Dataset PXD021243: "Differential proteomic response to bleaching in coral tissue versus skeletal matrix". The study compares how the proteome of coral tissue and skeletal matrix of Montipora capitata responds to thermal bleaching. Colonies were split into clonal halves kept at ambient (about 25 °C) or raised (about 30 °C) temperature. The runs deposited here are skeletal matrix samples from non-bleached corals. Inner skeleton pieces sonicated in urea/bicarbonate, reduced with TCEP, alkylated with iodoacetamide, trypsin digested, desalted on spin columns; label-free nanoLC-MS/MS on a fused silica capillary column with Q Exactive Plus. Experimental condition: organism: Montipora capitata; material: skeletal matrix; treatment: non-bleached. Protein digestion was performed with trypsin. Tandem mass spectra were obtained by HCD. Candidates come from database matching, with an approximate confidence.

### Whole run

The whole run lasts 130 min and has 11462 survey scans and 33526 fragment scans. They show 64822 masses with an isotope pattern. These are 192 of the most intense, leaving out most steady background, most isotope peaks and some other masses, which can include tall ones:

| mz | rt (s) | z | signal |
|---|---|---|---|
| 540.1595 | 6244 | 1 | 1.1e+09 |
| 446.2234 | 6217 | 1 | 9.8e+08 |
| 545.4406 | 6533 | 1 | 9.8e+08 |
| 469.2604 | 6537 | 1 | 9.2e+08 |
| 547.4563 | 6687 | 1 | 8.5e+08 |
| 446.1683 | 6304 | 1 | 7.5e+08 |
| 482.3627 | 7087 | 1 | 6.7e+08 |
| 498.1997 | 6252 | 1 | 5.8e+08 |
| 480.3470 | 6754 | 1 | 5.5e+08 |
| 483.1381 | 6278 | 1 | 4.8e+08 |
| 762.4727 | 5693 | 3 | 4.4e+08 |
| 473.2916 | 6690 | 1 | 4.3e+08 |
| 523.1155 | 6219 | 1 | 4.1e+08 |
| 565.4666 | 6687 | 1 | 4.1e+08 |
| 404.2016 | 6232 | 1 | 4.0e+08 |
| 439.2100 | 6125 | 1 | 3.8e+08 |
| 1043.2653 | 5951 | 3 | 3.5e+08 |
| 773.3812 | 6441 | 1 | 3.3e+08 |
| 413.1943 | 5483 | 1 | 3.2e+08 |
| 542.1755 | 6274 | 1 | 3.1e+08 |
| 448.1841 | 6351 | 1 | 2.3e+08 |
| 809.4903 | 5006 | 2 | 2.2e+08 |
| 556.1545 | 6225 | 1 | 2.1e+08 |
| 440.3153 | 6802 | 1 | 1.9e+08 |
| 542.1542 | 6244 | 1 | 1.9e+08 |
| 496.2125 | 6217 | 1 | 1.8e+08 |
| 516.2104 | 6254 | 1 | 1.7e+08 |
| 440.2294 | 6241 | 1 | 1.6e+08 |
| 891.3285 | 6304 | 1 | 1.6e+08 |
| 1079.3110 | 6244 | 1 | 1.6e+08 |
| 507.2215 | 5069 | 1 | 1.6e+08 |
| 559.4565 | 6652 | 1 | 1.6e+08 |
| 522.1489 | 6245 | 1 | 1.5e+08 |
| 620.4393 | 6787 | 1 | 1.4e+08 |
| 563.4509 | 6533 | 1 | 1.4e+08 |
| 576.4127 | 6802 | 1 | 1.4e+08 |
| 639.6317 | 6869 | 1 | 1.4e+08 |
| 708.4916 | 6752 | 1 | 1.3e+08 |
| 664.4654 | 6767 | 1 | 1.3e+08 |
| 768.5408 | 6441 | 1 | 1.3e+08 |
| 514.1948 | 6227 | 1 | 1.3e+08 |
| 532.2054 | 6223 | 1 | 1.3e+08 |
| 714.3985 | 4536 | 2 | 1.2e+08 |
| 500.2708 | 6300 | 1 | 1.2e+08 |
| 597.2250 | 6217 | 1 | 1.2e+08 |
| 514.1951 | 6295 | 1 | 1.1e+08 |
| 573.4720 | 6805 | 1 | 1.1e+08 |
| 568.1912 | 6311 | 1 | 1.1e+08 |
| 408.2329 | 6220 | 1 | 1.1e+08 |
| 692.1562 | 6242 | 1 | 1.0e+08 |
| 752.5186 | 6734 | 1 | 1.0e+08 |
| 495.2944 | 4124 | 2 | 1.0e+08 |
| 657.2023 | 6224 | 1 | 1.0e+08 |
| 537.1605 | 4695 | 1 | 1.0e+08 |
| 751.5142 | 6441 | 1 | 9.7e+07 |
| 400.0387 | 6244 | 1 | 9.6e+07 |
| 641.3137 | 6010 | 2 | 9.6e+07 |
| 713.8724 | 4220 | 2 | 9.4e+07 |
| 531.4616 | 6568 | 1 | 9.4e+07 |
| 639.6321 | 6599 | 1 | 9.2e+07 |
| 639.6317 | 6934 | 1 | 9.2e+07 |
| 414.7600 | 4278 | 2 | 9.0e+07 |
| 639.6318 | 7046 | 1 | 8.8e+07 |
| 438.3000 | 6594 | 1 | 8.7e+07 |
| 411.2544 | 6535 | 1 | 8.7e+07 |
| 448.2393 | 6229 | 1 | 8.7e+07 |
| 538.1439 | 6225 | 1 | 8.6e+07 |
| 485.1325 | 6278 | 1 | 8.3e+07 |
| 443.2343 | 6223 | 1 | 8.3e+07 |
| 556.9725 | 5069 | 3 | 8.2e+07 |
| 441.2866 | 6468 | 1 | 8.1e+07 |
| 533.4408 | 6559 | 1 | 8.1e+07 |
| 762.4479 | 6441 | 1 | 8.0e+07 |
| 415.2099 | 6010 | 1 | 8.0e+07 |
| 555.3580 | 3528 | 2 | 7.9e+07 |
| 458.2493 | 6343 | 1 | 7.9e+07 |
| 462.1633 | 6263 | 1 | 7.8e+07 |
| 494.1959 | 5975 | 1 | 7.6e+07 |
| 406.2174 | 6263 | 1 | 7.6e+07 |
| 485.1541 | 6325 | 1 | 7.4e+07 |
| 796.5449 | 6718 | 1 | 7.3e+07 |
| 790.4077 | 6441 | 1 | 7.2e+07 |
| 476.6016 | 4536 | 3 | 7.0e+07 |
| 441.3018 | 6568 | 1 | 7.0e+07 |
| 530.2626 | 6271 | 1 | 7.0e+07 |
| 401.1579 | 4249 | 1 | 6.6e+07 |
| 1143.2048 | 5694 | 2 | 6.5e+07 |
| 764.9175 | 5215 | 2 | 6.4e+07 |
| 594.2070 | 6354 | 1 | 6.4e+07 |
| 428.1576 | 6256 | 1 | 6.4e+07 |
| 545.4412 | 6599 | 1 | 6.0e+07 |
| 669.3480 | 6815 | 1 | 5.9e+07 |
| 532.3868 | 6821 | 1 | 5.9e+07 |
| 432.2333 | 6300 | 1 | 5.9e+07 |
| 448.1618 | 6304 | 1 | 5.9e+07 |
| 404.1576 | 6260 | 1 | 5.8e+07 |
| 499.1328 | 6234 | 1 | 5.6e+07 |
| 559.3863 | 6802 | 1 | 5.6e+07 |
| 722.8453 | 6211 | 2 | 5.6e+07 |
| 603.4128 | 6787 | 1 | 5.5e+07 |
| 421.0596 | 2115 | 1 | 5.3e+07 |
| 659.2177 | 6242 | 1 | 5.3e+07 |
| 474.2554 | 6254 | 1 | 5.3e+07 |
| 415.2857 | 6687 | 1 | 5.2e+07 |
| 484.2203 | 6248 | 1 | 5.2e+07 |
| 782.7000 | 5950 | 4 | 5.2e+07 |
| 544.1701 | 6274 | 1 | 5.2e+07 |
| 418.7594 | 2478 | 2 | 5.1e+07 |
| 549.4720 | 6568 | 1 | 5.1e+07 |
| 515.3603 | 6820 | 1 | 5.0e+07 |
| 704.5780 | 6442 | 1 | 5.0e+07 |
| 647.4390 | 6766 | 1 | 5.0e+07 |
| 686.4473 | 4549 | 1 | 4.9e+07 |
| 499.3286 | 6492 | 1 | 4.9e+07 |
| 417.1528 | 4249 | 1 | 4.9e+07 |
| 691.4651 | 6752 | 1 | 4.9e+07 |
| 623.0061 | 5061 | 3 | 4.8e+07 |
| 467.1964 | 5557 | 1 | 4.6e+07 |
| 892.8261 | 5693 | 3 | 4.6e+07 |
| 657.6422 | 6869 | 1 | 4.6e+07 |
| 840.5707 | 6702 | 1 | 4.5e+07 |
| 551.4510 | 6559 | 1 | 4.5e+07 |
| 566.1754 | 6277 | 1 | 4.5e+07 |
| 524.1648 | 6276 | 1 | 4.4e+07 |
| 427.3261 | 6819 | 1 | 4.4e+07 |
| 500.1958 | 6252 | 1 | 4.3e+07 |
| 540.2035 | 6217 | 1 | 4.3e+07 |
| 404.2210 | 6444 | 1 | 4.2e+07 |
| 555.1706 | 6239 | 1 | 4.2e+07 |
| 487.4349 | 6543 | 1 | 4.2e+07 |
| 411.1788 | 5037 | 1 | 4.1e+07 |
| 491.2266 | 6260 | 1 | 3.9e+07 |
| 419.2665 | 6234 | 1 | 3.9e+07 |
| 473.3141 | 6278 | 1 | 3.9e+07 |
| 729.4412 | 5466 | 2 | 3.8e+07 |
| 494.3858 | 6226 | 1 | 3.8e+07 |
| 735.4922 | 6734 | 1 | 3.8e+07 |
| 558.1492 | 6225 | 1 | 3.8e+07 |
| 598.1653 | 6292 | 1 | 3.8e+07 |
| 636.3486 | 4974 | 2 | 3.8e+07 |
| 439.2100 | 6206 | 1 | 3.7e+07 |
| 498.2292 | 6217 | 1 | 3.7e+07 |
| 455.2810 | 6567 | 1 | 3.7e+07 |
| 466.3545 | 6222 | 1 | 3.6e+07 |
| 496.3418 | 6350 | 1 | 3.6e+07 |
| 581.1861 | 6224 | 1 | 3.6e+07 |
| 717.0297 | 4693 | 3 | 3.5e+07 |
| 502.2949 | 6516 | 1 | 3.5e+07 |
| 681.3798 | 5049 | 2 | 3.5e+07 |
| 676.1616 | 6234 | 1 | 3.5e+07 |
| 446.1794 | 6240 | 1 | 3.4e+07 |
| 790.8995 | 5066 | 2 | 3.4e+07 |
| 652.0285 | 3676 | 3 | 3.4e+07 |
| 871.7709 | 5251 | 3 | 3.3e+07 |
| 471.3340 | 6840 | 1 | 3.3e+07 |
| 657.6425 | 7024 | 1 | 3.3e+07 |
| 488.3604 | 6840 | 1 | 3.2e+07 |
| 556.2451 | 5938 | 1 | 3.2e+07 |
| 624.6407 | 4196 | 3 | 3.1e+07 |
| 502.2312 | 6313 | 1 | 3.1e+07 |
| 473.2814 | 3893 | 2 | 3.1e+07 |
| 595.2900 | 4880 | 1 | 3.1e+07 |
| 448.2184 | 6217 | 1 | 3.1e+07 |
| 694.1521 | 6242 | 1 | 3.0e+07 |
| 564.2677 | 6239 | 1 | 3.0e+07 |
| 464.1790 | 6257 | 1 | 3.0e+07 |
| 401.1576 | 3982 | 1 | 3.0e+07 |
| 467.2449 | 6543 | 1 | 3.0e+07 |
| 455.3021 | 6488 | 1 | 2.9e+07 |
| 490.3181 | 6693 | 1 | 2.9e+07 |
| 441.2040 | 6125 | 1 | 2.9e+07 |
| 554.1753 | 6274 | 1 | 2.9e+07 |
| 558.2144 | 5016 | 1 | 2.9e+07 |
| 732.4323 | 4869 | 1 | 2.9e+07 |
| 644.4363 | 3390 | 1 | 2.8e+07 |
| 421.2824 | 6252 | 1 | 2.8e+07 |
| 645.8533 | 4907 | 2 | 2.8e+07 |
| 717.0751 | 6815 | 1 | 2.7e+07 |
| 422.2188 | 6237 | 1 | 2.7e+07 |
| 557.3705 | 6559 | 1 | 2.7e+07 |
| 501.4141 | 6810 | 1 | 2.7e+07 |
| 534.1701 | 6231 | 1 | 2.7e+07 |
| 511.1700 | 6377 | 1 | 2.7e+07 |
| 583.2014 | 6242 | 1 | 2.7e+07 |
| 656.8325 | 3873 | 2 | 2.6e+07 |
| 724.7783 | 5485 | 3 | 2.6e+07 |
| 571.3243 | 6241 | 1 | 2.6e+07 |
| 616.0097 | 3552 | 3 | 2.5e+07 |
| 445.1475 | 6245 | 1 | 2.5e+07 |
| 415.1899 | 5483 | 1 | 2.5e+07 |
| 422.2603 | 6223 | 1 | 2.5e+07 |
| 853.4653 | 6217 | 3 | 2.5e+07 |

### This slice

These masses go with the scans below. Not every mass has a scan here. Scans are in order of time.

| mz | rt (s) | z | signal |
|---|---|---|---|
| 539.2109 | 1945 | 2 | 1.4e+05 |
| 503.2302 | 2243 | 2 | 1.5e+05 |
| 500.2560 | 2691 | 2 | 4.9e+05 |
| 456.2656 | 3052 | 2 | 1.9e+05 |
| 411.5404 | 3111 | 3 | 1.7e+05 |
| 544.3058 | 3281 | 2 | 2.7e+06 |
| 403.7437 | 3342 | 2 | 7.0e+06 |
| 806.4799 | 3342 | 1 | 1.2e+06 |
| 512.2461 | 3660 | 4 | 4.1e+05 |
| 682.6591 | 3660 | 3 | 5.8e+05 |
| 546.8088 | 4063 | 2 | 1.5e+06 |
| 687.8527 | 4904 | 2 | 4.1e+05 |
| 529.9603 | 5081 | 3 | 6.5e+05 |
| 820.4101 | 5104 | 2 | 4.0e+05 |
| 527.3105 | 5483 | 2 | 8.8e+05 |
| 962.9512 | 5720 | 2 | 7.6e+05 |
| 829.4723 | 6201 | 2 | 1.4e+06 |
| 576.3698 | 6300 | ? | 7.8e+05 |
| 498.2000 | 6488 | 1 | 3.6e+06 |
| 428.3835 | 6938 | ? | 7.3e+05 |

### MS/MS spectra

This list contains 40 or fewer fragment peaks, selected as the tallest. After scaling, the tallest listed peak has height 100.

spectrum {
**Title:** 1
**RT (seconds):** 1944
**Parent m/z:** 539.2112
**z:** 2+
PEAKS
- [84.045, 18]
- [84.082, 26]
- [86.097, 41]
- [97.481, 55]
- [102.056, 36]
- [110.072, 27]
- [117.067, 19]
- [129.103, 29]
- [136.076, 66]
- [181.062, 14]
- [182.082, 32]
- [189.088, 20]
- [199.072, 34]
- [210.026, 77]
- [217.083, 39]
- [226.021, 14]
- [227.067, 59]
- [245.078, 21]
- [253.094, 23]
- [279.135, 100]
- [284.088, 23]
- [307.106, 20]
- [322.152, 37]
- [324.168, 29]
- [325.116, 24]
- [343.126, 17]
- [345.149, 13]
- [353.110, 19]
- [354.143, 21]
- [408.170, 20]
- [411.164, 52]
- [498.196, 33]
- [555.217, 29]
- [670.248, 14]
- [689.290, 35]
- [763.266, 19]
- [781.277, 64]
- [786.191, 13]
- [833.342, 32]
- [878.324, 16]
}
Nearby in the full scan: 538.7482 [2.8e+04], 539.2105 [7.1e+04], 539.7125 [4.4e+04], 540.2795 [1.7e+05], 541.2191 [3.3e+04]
Ions assigned:
y1+	182.082
y2+	279.135
y6+	689.290
y6++	345.149
y8+	833.342
b2+	245.078
y8-H2O++	408.170
b2-H2O+	227.067
b3-H2O+	284.088
b8-H2O+	781.277
b9-H2O+	878.324
a1+	102.056
a2+	217.083
internal-HD	253.094
internal-THD	354.143
internal-GTHD	411.164
immonium E-H2O	84.045
immonium H	110.072
immonium Y	136.076
First choice: EDGSGTHDPY
Confidence: leaning, 70%

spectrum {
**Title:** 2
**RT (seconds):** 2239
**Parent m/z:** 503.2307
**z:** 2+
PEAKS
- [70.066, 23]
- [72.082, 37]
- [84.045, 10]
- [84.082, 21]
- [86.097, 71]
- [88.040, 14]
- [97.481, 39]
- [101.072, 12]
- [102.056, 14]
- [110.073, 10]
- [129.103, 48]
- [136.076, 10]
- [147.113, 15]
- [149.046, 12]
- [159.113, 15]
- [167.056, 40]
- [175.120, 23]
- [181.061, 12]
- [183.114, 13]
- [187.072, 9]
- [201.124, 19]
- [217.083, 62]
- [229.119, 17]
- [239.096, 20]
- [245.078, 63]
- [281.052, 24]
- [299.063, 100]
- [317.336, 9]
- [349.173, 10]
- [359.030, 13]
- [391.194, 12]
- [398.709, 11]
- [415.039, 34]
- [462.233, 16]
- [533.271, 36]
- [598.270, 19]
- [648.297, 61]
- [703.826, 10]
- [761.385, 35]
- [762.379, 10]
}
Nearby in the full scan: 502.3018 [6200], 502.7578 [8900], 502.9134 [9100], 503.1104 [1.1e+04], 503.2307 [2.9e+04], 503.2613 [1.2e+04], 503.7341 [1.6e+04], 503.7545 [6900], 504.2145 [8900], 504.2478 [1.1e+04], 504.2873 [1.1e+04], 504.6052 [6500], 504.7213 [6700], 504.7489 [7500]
Ions assigned:
y1+	175.120
y3+	391.194
y4+	462.233
y5+	533.271
y6+	648.297
y7+	761.385
b2+	245.078
a1+	88.040
a2+	217.083
immonium E-H2O	84.045
immonium L/I	86.097
immonium E	102.056
First choice: DELDAAESR
Confidence: confident, 99%

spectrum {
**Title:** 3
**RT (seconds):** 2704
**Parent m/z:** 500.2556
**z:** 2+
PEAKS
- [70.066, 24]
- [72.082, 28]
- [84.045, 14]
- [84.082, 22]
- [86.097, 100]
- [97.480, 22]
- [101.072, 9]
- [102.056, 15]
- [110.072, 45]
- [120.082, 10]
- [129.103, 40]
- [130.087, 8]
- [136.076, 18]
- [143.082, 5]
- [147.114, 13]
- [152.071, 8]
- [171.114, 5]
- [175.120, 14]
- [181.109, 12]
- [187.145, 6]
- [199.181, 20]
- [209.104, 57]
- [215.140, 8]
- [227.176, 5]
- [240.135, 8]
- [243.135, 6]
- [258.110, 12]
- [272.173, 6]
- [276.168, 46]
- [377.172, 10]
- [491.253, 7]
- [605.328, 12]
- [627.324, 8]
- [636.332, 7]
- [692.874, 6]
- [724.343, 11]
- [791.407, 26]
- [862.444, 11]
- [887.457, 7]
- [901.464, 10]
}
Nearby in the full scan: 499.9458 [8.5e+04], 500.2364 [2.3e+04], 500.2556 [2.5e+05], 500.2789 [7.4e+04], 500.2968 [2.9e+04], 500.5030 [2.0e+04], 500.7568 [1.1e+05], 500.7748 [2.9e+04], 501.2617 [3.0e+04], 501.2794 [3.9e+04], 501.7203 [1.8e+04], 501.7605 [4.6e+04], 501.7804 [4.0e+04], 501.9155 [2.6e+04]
Ions assigned:
y1+	175.120
y2+	276.168
y5+	605.328
y6+	791.407
y7+	862.444
b2+	209.104
b6+	724.343
b3-H2O+	377.172
a2+	181.109
prec-H2O++	491.253
internal-LT-CO	187.145
internal-LT	215.140
immonium L/I	86.097
immonium H	110.072
First choice: HAWLTDTR
Confidence: confident, 99%

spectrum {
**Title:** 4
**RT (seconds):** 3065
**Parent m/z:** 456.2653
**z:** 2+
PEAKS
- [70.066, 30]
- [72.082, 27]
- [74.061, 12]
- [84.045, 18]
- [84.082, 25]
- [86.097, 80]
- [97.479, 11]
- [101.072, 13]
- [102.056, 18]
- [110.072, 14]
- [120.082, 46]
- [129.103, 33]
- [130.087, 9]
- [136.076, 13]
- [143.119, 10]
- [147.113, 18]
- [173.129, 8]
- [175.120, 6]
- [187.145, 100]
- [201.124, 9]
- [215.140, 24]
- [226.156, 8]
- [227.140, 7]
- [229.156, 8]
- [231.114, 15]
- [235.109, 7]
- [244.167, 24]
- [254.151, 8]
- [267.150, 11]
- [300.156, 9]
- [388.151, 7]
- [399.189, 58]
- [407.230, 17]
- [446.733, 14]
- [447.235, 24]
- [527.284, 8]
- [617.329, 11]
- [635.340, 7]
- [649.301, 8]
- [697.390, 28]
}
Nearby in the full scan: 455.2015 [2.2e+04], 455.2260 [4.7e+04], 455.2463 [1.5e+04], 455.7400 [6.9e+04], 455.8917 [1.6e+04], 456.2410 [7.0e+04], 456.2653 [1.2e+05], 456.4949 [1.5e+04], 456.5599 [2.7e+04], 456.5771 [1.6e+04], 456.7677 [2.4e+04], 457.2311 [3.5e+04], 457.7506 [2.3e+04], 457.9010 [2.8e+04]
Ions assigned:
y4+	399.189
y5+	527.284
y7+	697.390
b2+	215.140
b3-H2O+	254.151
a1+	74.061
a2+	187.145
a3+	244.167
internal-KP	226.156
immonium P	70.066
immonium E-H2O	84.045
immonium K-NH3	84.082
immonium L/I	86.097
immonium E	102.056
First choice: TLGIKPPGE
Confidence: tentative, 50%

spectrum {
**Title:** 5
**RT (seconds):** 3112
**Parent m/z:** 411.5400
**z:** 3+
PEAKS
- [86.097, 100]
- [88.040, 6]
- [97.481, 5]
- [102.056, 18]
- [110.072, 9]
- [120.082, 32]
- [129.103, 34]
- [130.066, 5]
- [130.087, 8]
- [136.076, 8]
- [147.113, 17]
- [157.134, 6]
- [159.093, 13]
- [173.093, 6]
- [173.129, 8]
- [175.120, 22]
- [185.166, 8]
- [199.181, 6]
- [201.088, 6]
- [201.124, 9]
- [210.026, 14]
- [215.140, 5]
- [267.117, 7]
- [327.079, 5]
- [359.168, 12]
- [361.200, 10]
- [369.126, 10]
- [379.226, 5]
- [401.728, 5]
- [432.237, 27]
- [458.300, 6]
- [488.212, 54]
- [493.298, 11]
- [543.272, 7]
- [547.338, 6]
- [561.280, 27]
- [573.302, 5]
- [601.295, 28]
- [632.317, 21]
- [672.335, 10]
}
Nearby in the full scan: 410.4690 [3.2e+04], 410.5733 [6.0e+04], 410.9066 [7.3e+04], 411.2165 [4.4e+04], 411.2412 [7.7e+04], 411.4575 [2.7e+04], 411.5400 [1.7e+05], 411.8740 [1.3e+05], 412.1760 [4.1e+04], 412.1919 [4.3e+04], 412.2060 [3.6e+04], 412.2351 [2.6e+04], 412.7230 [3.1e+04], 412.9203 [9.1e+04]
Ions assigned:
y1+	175.120
y2+	361.200
y3+	432.237
y4+	561.280
y5+	632.317
b3+	359.168
b4+	488.212
b5+	601.295
b6+	672.335
y4-H2O+	543.272
a5+	573.302
internal-AE-CO	173.093
internal-AE	201.088
immonium L/I	86.097
immonium D	88.040
immonium E	102.056
immonium W	159.093
First choice: RSDELAEAWR
Confidence: confident, 99%

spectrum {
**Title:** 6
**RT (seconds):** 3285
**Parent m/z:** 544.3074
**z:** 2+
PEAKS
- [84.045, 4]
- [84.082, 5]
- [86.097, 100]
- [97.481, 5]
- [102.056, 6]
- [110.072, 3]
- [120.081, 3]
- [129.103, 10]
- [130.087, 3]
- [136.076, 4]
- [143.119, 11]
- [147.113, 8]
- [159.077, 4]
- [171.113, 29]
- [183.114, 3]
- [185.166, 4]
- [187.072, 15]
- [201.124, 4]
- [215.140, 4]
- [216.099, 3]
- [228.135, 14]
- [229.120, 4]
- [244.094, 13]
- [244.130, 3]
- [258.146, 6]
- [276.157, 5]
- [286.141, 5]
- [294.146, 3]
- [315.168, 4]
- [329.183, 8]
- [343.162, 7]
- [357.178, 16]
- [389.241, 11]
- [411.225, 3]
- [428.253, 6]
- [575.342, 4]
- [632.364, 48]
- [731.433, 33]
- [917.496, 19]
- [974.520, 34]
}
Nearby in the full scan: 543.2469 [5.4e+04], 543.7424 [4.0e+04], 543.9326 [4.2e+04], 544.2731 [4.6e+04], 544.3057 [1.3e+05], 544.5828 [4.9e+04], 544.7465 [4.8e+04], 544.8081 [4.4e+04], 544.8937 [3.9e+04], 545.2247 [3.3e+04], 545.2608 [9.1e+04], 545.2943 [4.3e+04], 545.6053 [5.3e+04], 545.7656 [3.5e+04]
Ions assigned:
y1+	147.113
y2+	276.157
y3+	389.241
y5+	575.342
y6+	632.364
y7+	731.433
y9+	917.496
y10+	974.520
b2+	171.113
b3+	228.135
b4+	357.178
y1-H2O+	129.103
y1-NH3+	130.087
y2-H2O+	258.146
a2+	143.119
a4+	329.183
internal-GE-CO	159.077
internal-GE	187.072
internal-EV-CO	201.124
internal-EV	229.120
internal-GGE	244.094
internal-VGS	244.130
internal-GEV	286.141
internal-GGEV	343.162
immonium E-H2O	84.045
immonium K-NH3	84.082
immonium L/I	86.097
immonium E	102.056
First choice: LGGEVGSVLEK
Confidence: confident, 99%

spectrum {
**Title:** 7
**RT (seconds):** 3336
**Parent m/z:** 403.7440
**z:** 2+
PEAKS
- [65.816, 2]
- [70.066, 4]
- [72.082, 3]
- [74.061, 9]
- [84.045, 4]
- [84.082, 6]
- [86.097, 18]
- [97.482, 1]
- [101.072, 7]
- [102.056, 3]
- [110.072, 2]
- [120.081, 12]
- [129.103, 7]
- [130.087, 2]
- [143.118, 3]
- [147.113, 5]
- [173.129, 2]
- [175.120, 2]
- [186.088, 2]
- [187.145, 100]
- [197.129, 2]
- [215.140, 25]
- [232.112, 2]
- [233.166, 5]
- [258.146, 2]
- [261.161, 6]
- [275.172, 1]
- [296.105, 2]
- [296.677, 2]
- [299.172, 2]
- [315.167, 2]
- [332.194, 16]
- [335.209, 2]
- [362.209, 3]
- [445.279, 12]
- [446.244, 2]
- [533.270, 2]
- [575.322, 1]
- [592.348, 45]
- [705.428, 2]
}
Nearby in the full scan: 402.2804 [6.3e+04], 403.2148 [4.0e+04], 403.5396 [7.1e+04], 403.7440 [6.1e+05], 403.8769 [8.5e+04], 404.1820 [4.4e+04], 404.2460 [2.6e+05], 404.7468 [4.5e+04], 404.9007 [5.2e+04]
Ions assigned:
y1+	147.113
y2+	275.172
y3+	332.194
y4+	445.279
y5+	592.348
y5++	296.677
y6+	705.428
b2+	215.140
b3+	362.209
y1-H2O+	129.103
y1-NH3+	130.087
y2-NH3+	258.146
y3-NH3+	315.167
y5-NH3+	575.322
b2-H2O+	197.129
a1+	74.061
a2+	187.145
internal-GQ	186.088
internal-LF-CO	233.166
internal-LF	261.161
internal-LGQ	299.172
internal-FLGQ	446.244
immonium Q-NH3	84.045
immonium K-NH3	84.082
immonium L/I	86.097
immonium Q	101.072
immonium F	120.081
First choice: TLFLGQK
Confidence: confident, 99%

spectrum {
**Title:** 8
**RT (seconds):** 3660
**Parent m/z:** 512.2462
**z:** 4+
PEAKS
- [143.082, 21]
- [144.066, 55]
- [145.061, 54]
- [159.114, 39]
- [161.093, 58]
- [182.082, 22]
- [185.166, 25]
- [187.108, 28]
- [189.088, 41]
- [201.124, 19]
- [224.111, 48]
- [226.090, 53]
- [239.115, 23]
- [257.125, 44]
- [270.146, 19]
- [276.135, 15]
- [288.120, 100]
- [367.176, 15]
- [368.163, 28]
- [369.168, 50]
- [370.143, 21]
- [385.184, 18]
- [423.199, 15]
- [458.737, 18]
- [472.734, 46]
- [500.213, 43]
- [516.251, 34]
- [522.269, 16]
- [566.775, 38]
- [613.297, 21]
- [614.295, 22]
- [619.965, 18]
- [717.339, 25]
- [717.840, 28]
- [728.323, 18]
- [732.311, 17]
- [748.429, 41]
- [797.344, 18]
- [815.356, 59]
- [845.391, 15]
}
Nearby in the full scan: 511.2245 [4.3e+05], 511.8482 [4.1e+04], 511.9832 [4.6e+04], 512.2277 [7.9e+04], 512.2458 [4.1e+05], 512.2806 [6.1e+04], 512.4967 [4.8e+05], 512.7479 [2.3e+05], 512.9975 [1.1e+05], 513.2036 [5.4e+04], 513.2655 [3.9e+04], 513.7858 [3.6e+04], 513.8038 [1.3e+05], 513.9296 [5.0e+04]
Ions assigned:
y2+	257.125
y3+	385.184
y4+	500.213
y5+	613.297
y6+	728.323
y7+	815.356
y16+++	619.965
b2+	189.088
b10++	566.775
b13++	717.339
y2-H2O+	239.115
y3-H2O+	367.176
y7-H2O+	797.344
b3-H2O+	270.146
a2+	161.093
internal-SV-CO	159.114
internal-SV	187.108
b13++ M+1	717.840
First choice: TSVIDHINHDVSDLDQHT
Confidence: fairly confident, 90%

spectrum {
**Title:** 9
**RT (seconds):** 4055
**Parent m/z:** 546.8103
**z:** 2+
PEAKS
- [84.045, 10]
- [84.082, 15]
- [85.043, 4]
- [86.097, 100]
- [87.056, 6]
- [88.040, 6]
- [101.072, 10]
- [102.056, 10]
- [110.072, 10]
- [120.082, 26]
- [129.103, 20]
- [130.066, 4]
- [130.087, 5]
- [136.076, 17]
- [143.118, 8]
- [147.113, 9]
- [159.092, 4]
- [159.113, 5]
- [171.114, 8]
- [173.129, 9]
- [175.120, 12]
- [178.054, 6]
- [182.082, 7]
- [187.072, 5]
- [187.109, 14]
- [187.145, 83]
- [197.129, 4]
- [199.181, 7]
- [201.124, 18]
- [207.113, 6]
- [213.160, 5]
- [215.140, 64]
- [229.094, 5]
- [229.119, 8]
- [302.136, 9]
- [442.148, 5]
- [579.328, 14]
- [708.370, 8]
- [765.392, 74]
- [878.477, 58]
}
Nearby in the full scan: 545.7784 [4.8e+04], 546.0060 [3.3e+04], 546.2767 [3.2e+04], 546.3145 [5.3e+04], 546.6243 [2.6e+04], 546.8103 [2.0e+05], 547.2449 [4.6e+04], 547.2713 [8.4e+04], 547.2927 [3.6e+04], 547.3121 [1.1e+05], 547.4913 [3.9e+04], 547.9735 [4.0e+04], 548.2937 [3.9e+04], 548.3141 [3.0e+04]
Ions assigned:
y1+	175.120
y5+	579.328
y6+	708.370
y7+	765.392
y8+	878.477
b2+	215.140
b2-H2O+	197.129
a2+	187.145
internal-IG-CO	143.118
internal-SV-CO	159.113
internal-IG	171.114
internal-GE	187.072
internal-SV	187.109
immonium E-H2O	84.045
immonium L/I	86.097
immonium E	102.056
immonium F	120.082
First choice: TLIGESVFAR
Confidence: confident, 99%

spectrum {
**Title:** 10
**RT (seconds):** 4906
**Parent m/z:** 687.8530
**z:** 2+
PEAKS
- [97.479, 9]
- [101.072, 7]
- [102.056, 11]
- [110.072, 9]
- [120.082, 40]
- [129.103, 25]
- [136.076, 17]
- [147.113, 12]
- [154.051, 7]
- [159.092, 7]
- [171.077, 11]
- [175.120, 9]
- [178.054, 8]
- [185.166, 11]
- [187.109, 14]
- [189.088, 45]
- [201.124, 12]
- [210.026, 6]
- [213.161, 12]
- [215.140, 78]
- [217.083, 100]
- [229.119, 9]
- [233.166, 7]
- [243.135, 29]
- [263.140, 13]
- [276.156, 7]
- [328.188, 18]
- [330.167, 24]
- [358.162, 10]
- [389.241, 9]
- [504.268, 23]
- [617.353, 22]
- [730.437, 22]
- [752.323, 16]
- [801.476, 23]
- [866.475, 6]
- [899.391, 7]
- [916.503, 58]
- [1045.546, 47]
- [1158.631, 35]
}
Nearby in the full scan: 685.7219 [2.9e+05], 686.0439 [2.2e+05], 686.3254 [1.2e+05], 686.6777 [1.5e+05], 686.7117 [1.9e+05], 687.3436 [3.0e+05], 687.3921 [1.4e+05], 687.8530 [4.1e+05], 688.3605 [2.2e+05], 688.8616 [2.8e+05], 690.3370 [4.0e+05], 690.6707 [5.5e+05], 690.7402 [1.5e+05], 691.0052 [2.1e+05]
Ions assigned:
y1+	147.113
y2+	276.156
y3+	389.241
y4+	504.268
y5+	617.353
y6+	730.437
y7+	801.476
y8+	916.503
y9+	1045.546
y10+	1158.631
b2+	217.083
b3+	330.167
y1-H2O+	129.103
a2+	189.088
internal-ID-CO	201.124
internal-EL-CO	215.140
internal-ID	229.119
internal-EL	243.135
internal-LED	358.162
immonium E	102.056
First choice: SELEDALIDLEK
Confidence: fairly confident, 90%

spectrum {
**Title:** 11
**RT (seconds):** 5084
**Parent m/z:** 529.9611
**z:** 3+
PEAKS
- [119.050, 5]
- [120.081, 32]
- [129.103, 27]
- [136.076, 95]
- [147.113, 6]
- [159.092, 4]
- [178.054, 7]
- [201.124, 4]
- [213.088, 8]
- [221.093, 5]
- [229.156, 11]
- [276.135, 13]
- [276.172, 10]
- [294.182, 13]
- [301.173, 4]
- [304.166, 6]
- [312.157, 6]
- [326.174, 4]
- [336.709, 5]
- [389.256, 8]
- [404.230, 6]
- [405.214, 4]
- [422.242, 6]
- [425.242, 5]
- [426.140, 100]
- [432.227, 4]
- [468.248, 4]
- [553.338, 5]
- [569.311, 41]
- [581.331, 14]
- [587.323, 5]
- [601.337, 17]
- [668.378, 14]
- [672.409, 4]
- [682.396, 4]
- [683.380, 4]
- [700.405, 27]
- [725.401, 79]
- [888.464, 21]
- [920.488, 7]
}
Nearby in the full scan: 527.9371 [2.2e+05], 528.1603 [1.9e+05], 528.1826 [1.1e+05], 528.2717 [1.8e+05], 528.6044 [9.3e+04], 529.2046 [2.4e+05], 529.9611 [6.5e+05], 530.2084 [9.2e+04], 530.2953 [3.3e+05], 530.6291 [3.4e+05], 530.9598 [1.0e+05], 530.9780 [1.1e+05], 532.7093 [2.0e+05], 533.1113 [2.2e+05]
Ions assigned:
y1+	147.113
y2+	294.182
y3+	422.242
y4+	569.311
y5+	668.378
y6+	725.401
y7+	888.464
b2+	276.172
b3+	389.256
b5+	601.337
b5++	301.173
b6+	700.405
b8+	920.488
y1-H2O+	129.103
y3-H2O+	404.230
y3-NH3+	405.214
b6-H2O+	682.396
b6-NH3+	683.380
a6+	672.409
internal-PD	213.088
internal-YG	221.093
internal-FQ	276.135
internal-GVF	304.166
internal-PDV	312.157
internal-LPD	326.174
internal-LPDV	425.242
internal-GVFQ	432.227
immonium F	120.081
immonium Y	136.076
First choice: FKLPDVYGVFQFK
Confidence: confident, 99%

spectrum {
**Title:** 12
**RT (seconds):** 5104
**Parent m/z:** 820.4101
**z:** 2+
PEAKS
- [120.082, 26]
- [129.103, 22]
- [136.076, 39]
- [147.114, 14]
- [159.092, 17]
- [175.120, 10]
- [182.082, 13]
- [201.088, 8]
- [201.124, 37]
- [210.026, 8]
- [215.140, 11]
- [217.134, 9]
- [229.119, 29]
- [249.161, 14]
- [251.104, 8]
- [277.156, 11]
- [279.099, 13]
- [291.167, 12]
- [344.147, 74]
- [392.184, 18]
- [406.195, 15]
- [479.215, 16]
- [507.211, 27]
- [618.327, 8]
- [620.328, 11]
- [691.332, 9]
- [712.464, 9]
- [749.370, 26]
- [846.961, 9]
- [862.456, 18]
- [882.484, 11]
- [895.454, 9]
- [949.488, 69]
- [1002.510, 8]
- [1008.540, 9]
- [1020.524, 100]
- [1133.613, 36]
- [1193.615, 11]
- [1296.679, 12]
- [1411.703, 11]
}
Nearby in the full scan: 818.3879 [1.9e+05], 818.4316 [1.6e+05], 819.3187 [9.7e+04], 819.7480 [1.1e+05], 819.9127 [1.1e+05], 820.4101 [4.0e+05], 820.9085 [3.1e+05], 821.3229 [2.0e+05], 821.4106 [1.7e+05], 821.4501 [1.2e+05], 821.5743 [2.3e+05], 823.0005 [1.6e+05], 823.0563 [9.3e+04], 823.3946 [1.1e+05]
Ions assigned:
y1+	147.114
y3+	291.167
y4+	406.195
y6+	620.328
y7+	749.370
y8+	862.456
y9+	949.488
y10+	1020.524
y11+	1133.613
y12+	1296.679
y13+	1411.703
b2+	229.119
b3+	344.147
b4+	507.211
b6+	691.332
y1-H2O+	129.103
y10-H2O+	1002.510
a2+	201.124
a4+	479.215
internal-TI	215.140
internal-YL-CO	249.161
internal-DY-CO	251.104
internal-YL	277.156
internal-DY	279.099
internal-LDY	392.184
immonium Y	136.076
First choice: DLDYLASLETIDSGK
Confidence: confident, 99%

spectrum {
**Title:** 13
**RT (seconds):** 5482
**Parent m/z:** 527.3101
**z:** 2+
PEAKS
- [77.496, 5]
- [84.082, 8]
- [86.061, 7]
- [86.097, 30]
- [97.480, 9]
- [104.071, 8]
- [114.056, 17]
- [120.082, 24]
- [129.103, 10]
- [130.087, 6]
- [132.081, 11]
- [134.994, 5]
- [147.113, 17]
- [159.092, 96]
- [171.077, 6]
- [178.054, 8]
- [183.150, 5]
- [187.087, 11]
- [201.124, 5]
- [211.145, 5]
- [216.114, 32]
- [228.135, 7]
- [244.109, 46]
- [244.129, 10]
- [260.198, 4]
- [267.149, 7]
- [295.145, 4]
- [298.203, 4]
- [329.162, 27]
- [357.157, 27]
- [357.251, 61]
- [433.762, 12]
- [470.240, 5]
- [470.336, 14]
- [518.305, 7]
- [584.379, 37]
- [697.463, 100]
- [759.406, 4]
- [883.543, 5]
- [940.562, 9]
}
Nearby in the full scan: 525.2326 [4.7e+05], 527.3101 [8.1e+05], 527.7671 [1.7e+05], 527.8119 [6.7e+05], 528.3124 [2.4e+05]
Ions assigned:
y1+	147.113
y2+	260.198
y3+	357.251
y4+	470.336
y5+	584.379
y6+	697.463
y7+	883.543
y8+	940.562
b1+	114.056
b2+	171.077
b3+	357.157
b4+	470.240
y1-H2O+	129.103
y1-NH3+	130.087
y7-NH3++	433.762
a1+	86.061
a3+	329.162
prec-H2O++	518.305
internal-LP-CO	183.150
internal-LP	211.145
internal-GW-CO	216.114
internal-IN	228.135
internal-GW	244.109
immonium K-NH3	84.082
immonium L/I	86.097
immonium W	159.092
First choice: [+42.0106]-AGWINLPLK
Confidence: confident, 99%

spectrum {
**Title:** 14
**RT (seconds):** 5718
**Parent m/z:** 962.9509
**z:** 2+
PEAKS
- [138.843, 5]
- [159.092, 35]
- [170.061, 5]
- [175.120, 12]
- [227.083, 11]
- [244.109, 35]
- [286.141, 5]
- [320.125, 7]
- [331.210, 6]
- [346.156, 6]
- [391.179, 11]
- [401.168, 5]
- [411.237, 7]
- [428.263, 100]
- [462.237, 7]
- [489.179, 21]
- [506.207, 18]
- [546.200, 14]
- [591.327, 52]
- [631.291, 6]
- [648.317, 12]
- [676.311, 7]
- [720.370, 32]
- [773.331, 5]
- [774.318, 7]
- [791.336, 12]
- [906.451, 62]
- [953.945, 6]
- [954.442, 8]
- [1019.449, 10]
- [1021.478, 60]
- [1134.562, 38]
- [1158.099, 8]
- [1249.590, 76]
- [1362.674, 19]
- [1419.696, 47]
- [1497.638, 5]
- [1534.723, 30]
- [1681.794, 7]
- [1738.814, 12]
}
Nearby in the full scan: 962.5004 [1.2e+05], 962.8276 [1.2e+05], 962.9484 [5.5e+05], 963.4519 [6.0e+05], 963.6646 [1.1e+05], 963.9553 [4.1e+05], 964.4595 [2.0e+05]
Ions assigned:
y1+	175.120
y3+	331.210
y4+	428.263
y5+	591.327
y6+	720.370
y7+	906.451
y8+	1021.478
y9+	1134.562
y10+	1249.590
y11+	1362.674
y12+	1419.696
y13+	1534.723
y14+	1681.794
y15+	1738.814
b2+	244.109
b3+	391.179
b4+	506.207
b6+	676.311
b7+	791.336
b9+	1019.449
b12+	1497.638
y4-NH3+	411.237
b7-H2O+	773.331
a6+	648.317
prec-H2O++	953.945
prec-NH3++	954.442
internal-DGL	286.141
internal-GFD	320.125
internal-DGLD	401.168
immonium W	159.092
First choice: WGFDGLDLDWEYPGVR
Confidence: confident, 99%

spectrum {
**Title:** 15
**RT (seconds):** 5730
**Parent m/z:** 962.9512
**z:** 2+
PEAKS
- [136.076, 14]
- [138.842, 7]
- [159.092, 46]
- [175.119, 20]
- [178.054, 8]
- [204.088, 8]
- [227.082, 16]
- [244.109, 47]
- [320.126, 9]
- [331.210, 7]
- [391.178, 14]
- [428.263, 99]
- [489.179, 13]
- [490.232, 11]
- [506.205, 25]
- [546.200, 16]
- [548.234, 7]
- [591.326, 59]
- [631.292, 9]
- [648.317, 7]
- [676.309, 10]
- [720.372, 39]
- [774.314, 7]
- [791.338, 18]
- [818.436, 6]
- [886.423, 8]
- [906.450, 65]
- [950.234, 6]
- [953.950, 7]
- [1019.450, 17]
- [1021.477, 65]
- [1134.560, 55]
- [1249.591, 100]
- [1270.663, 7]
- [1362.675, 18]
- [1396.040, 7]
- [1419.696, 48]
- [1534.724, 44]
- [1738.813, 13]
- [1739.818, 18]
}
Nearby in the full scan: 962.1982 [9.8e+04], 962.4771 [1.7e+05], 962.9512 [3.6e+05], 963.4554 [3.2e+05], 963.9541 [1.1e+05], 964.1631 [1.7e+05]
Same precursor as scan 14 and at about the same time. The peaks in common include scan 14's y7+, y8+, y9+, y10+, y11+, y12+, y13+ and y15+.
Ions assigned:
y1+	175.119
y3+	331.210
y4+	428.263
y5+	591.326
y6+	720.372
y7+	906.450
y8+	1021.477
y9+	1134.560
y10+	1249.591
y11+	1362.675
y12+	1419.696
y13+	1534.724
y15+	1738.813
b2+	244.109
b3+	391.178
b4+	506.205
b6+	676.309
b7+	791.338
b9+	1019.450
a6+	648.317
prec-H2O++	953.950
internal-GFD	320.126
immonium Y	136.076
immonium W	159.092
y15+ M+1	1739.818
First choice: WGFDGLDLDWEYPGVR
Confidence: confident, 99%

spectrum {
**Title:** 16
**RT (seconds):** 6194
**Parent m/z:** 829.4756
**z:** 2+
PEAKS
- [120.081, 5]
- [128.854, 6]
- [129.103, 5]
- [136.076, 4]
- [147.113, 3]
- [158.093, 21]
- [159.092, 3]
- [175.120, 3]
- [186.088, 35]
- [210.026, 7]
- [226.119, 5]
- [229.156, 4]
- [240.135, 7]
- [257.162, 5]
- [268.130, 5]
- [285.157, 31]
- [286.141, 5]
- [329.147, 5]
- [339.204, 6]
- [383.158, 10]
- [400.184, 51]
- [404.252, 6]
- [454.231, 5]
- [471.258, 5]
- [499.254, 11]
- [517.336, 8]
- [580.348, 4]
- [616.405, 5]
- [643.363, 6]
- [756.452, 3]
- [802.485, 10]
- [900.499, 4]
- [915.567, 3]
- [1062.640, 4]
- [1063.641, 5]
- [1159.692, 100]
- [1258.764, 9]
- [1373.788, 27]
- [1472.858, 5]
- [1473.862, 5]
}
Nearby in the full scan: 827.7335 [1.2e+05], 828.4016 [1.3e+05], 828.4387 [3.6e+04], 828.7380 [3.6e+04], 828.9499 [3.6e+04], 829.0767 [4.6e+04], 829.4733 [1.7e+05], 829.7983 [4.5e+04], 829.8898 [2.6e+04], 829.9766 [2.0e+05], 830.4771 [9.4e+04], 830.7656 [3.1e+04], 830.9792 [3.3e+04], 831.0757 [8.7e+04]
Ions assigned:
y1+	147.113
y4+	404.252
y5+	517.336
y6+	616.405
y7+	802.485
y8+	915.567
y9+	1062.640
y10+	1159.692
y10++	580.348
y11+	1258.764
y12+	1373.788
y13+	1472.858
b2+	186.088
b3+	285.157
b4+	400.184
b5+	499.254
y1-H2O+	129.103
b3-NH3+	268.130
b4-NH3+	383.158
a2+	158.093
a3+	257.162
a5+	471.258
internal-AVD	286.141
internal-PFLWV	643.363
internal-PFLWVI	756.452
immonium F	120.081
immonium W	159.092
y9+ M+1	1063.641
y13+ M+1	1473.862
First choice: NAVDVPFLWVISGIK
Confidence: confident, 99%

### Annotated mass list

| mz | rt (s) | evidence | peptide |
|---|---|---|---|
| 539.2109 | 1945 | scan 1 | EDGSGTHDPY (uncertain) |
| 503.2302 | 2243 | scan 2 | DELDAAESR |
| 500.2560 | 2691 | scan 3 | HAWLTDTR |
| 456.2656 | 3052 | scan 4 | TLGIKPPGE (uncertain) |
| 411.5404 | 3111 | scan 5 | RSDELAEAWR |
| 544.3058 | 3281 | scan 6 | LGGEVGSVLEK |
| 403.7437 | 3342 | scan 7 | TLFLGQK |
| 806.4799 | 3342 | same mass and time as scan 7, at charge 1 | TLFLGQK |
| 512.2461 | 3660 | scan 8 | TSVIDHINHDVSDLDQHT |
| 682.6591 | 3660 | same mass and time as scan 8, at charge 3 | TSVIDHINHDVSDLDQHT |
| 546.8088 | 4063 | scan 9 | TLIGESVFAR |
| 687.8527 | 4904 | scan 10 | SELEDALIDLEK |
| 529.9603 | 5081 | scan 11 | FKLPDVYGVFQFK |
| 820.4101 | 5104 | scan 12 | DLDYLASLETIDSGK |
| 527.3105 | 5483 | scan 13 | [+42.0106]-AGWINLPLK |
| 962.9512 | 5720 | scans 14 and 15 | WGFDGLDLDWEYPGVR |
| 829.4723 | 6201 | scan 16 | NAVDVPFLWVISGIK |
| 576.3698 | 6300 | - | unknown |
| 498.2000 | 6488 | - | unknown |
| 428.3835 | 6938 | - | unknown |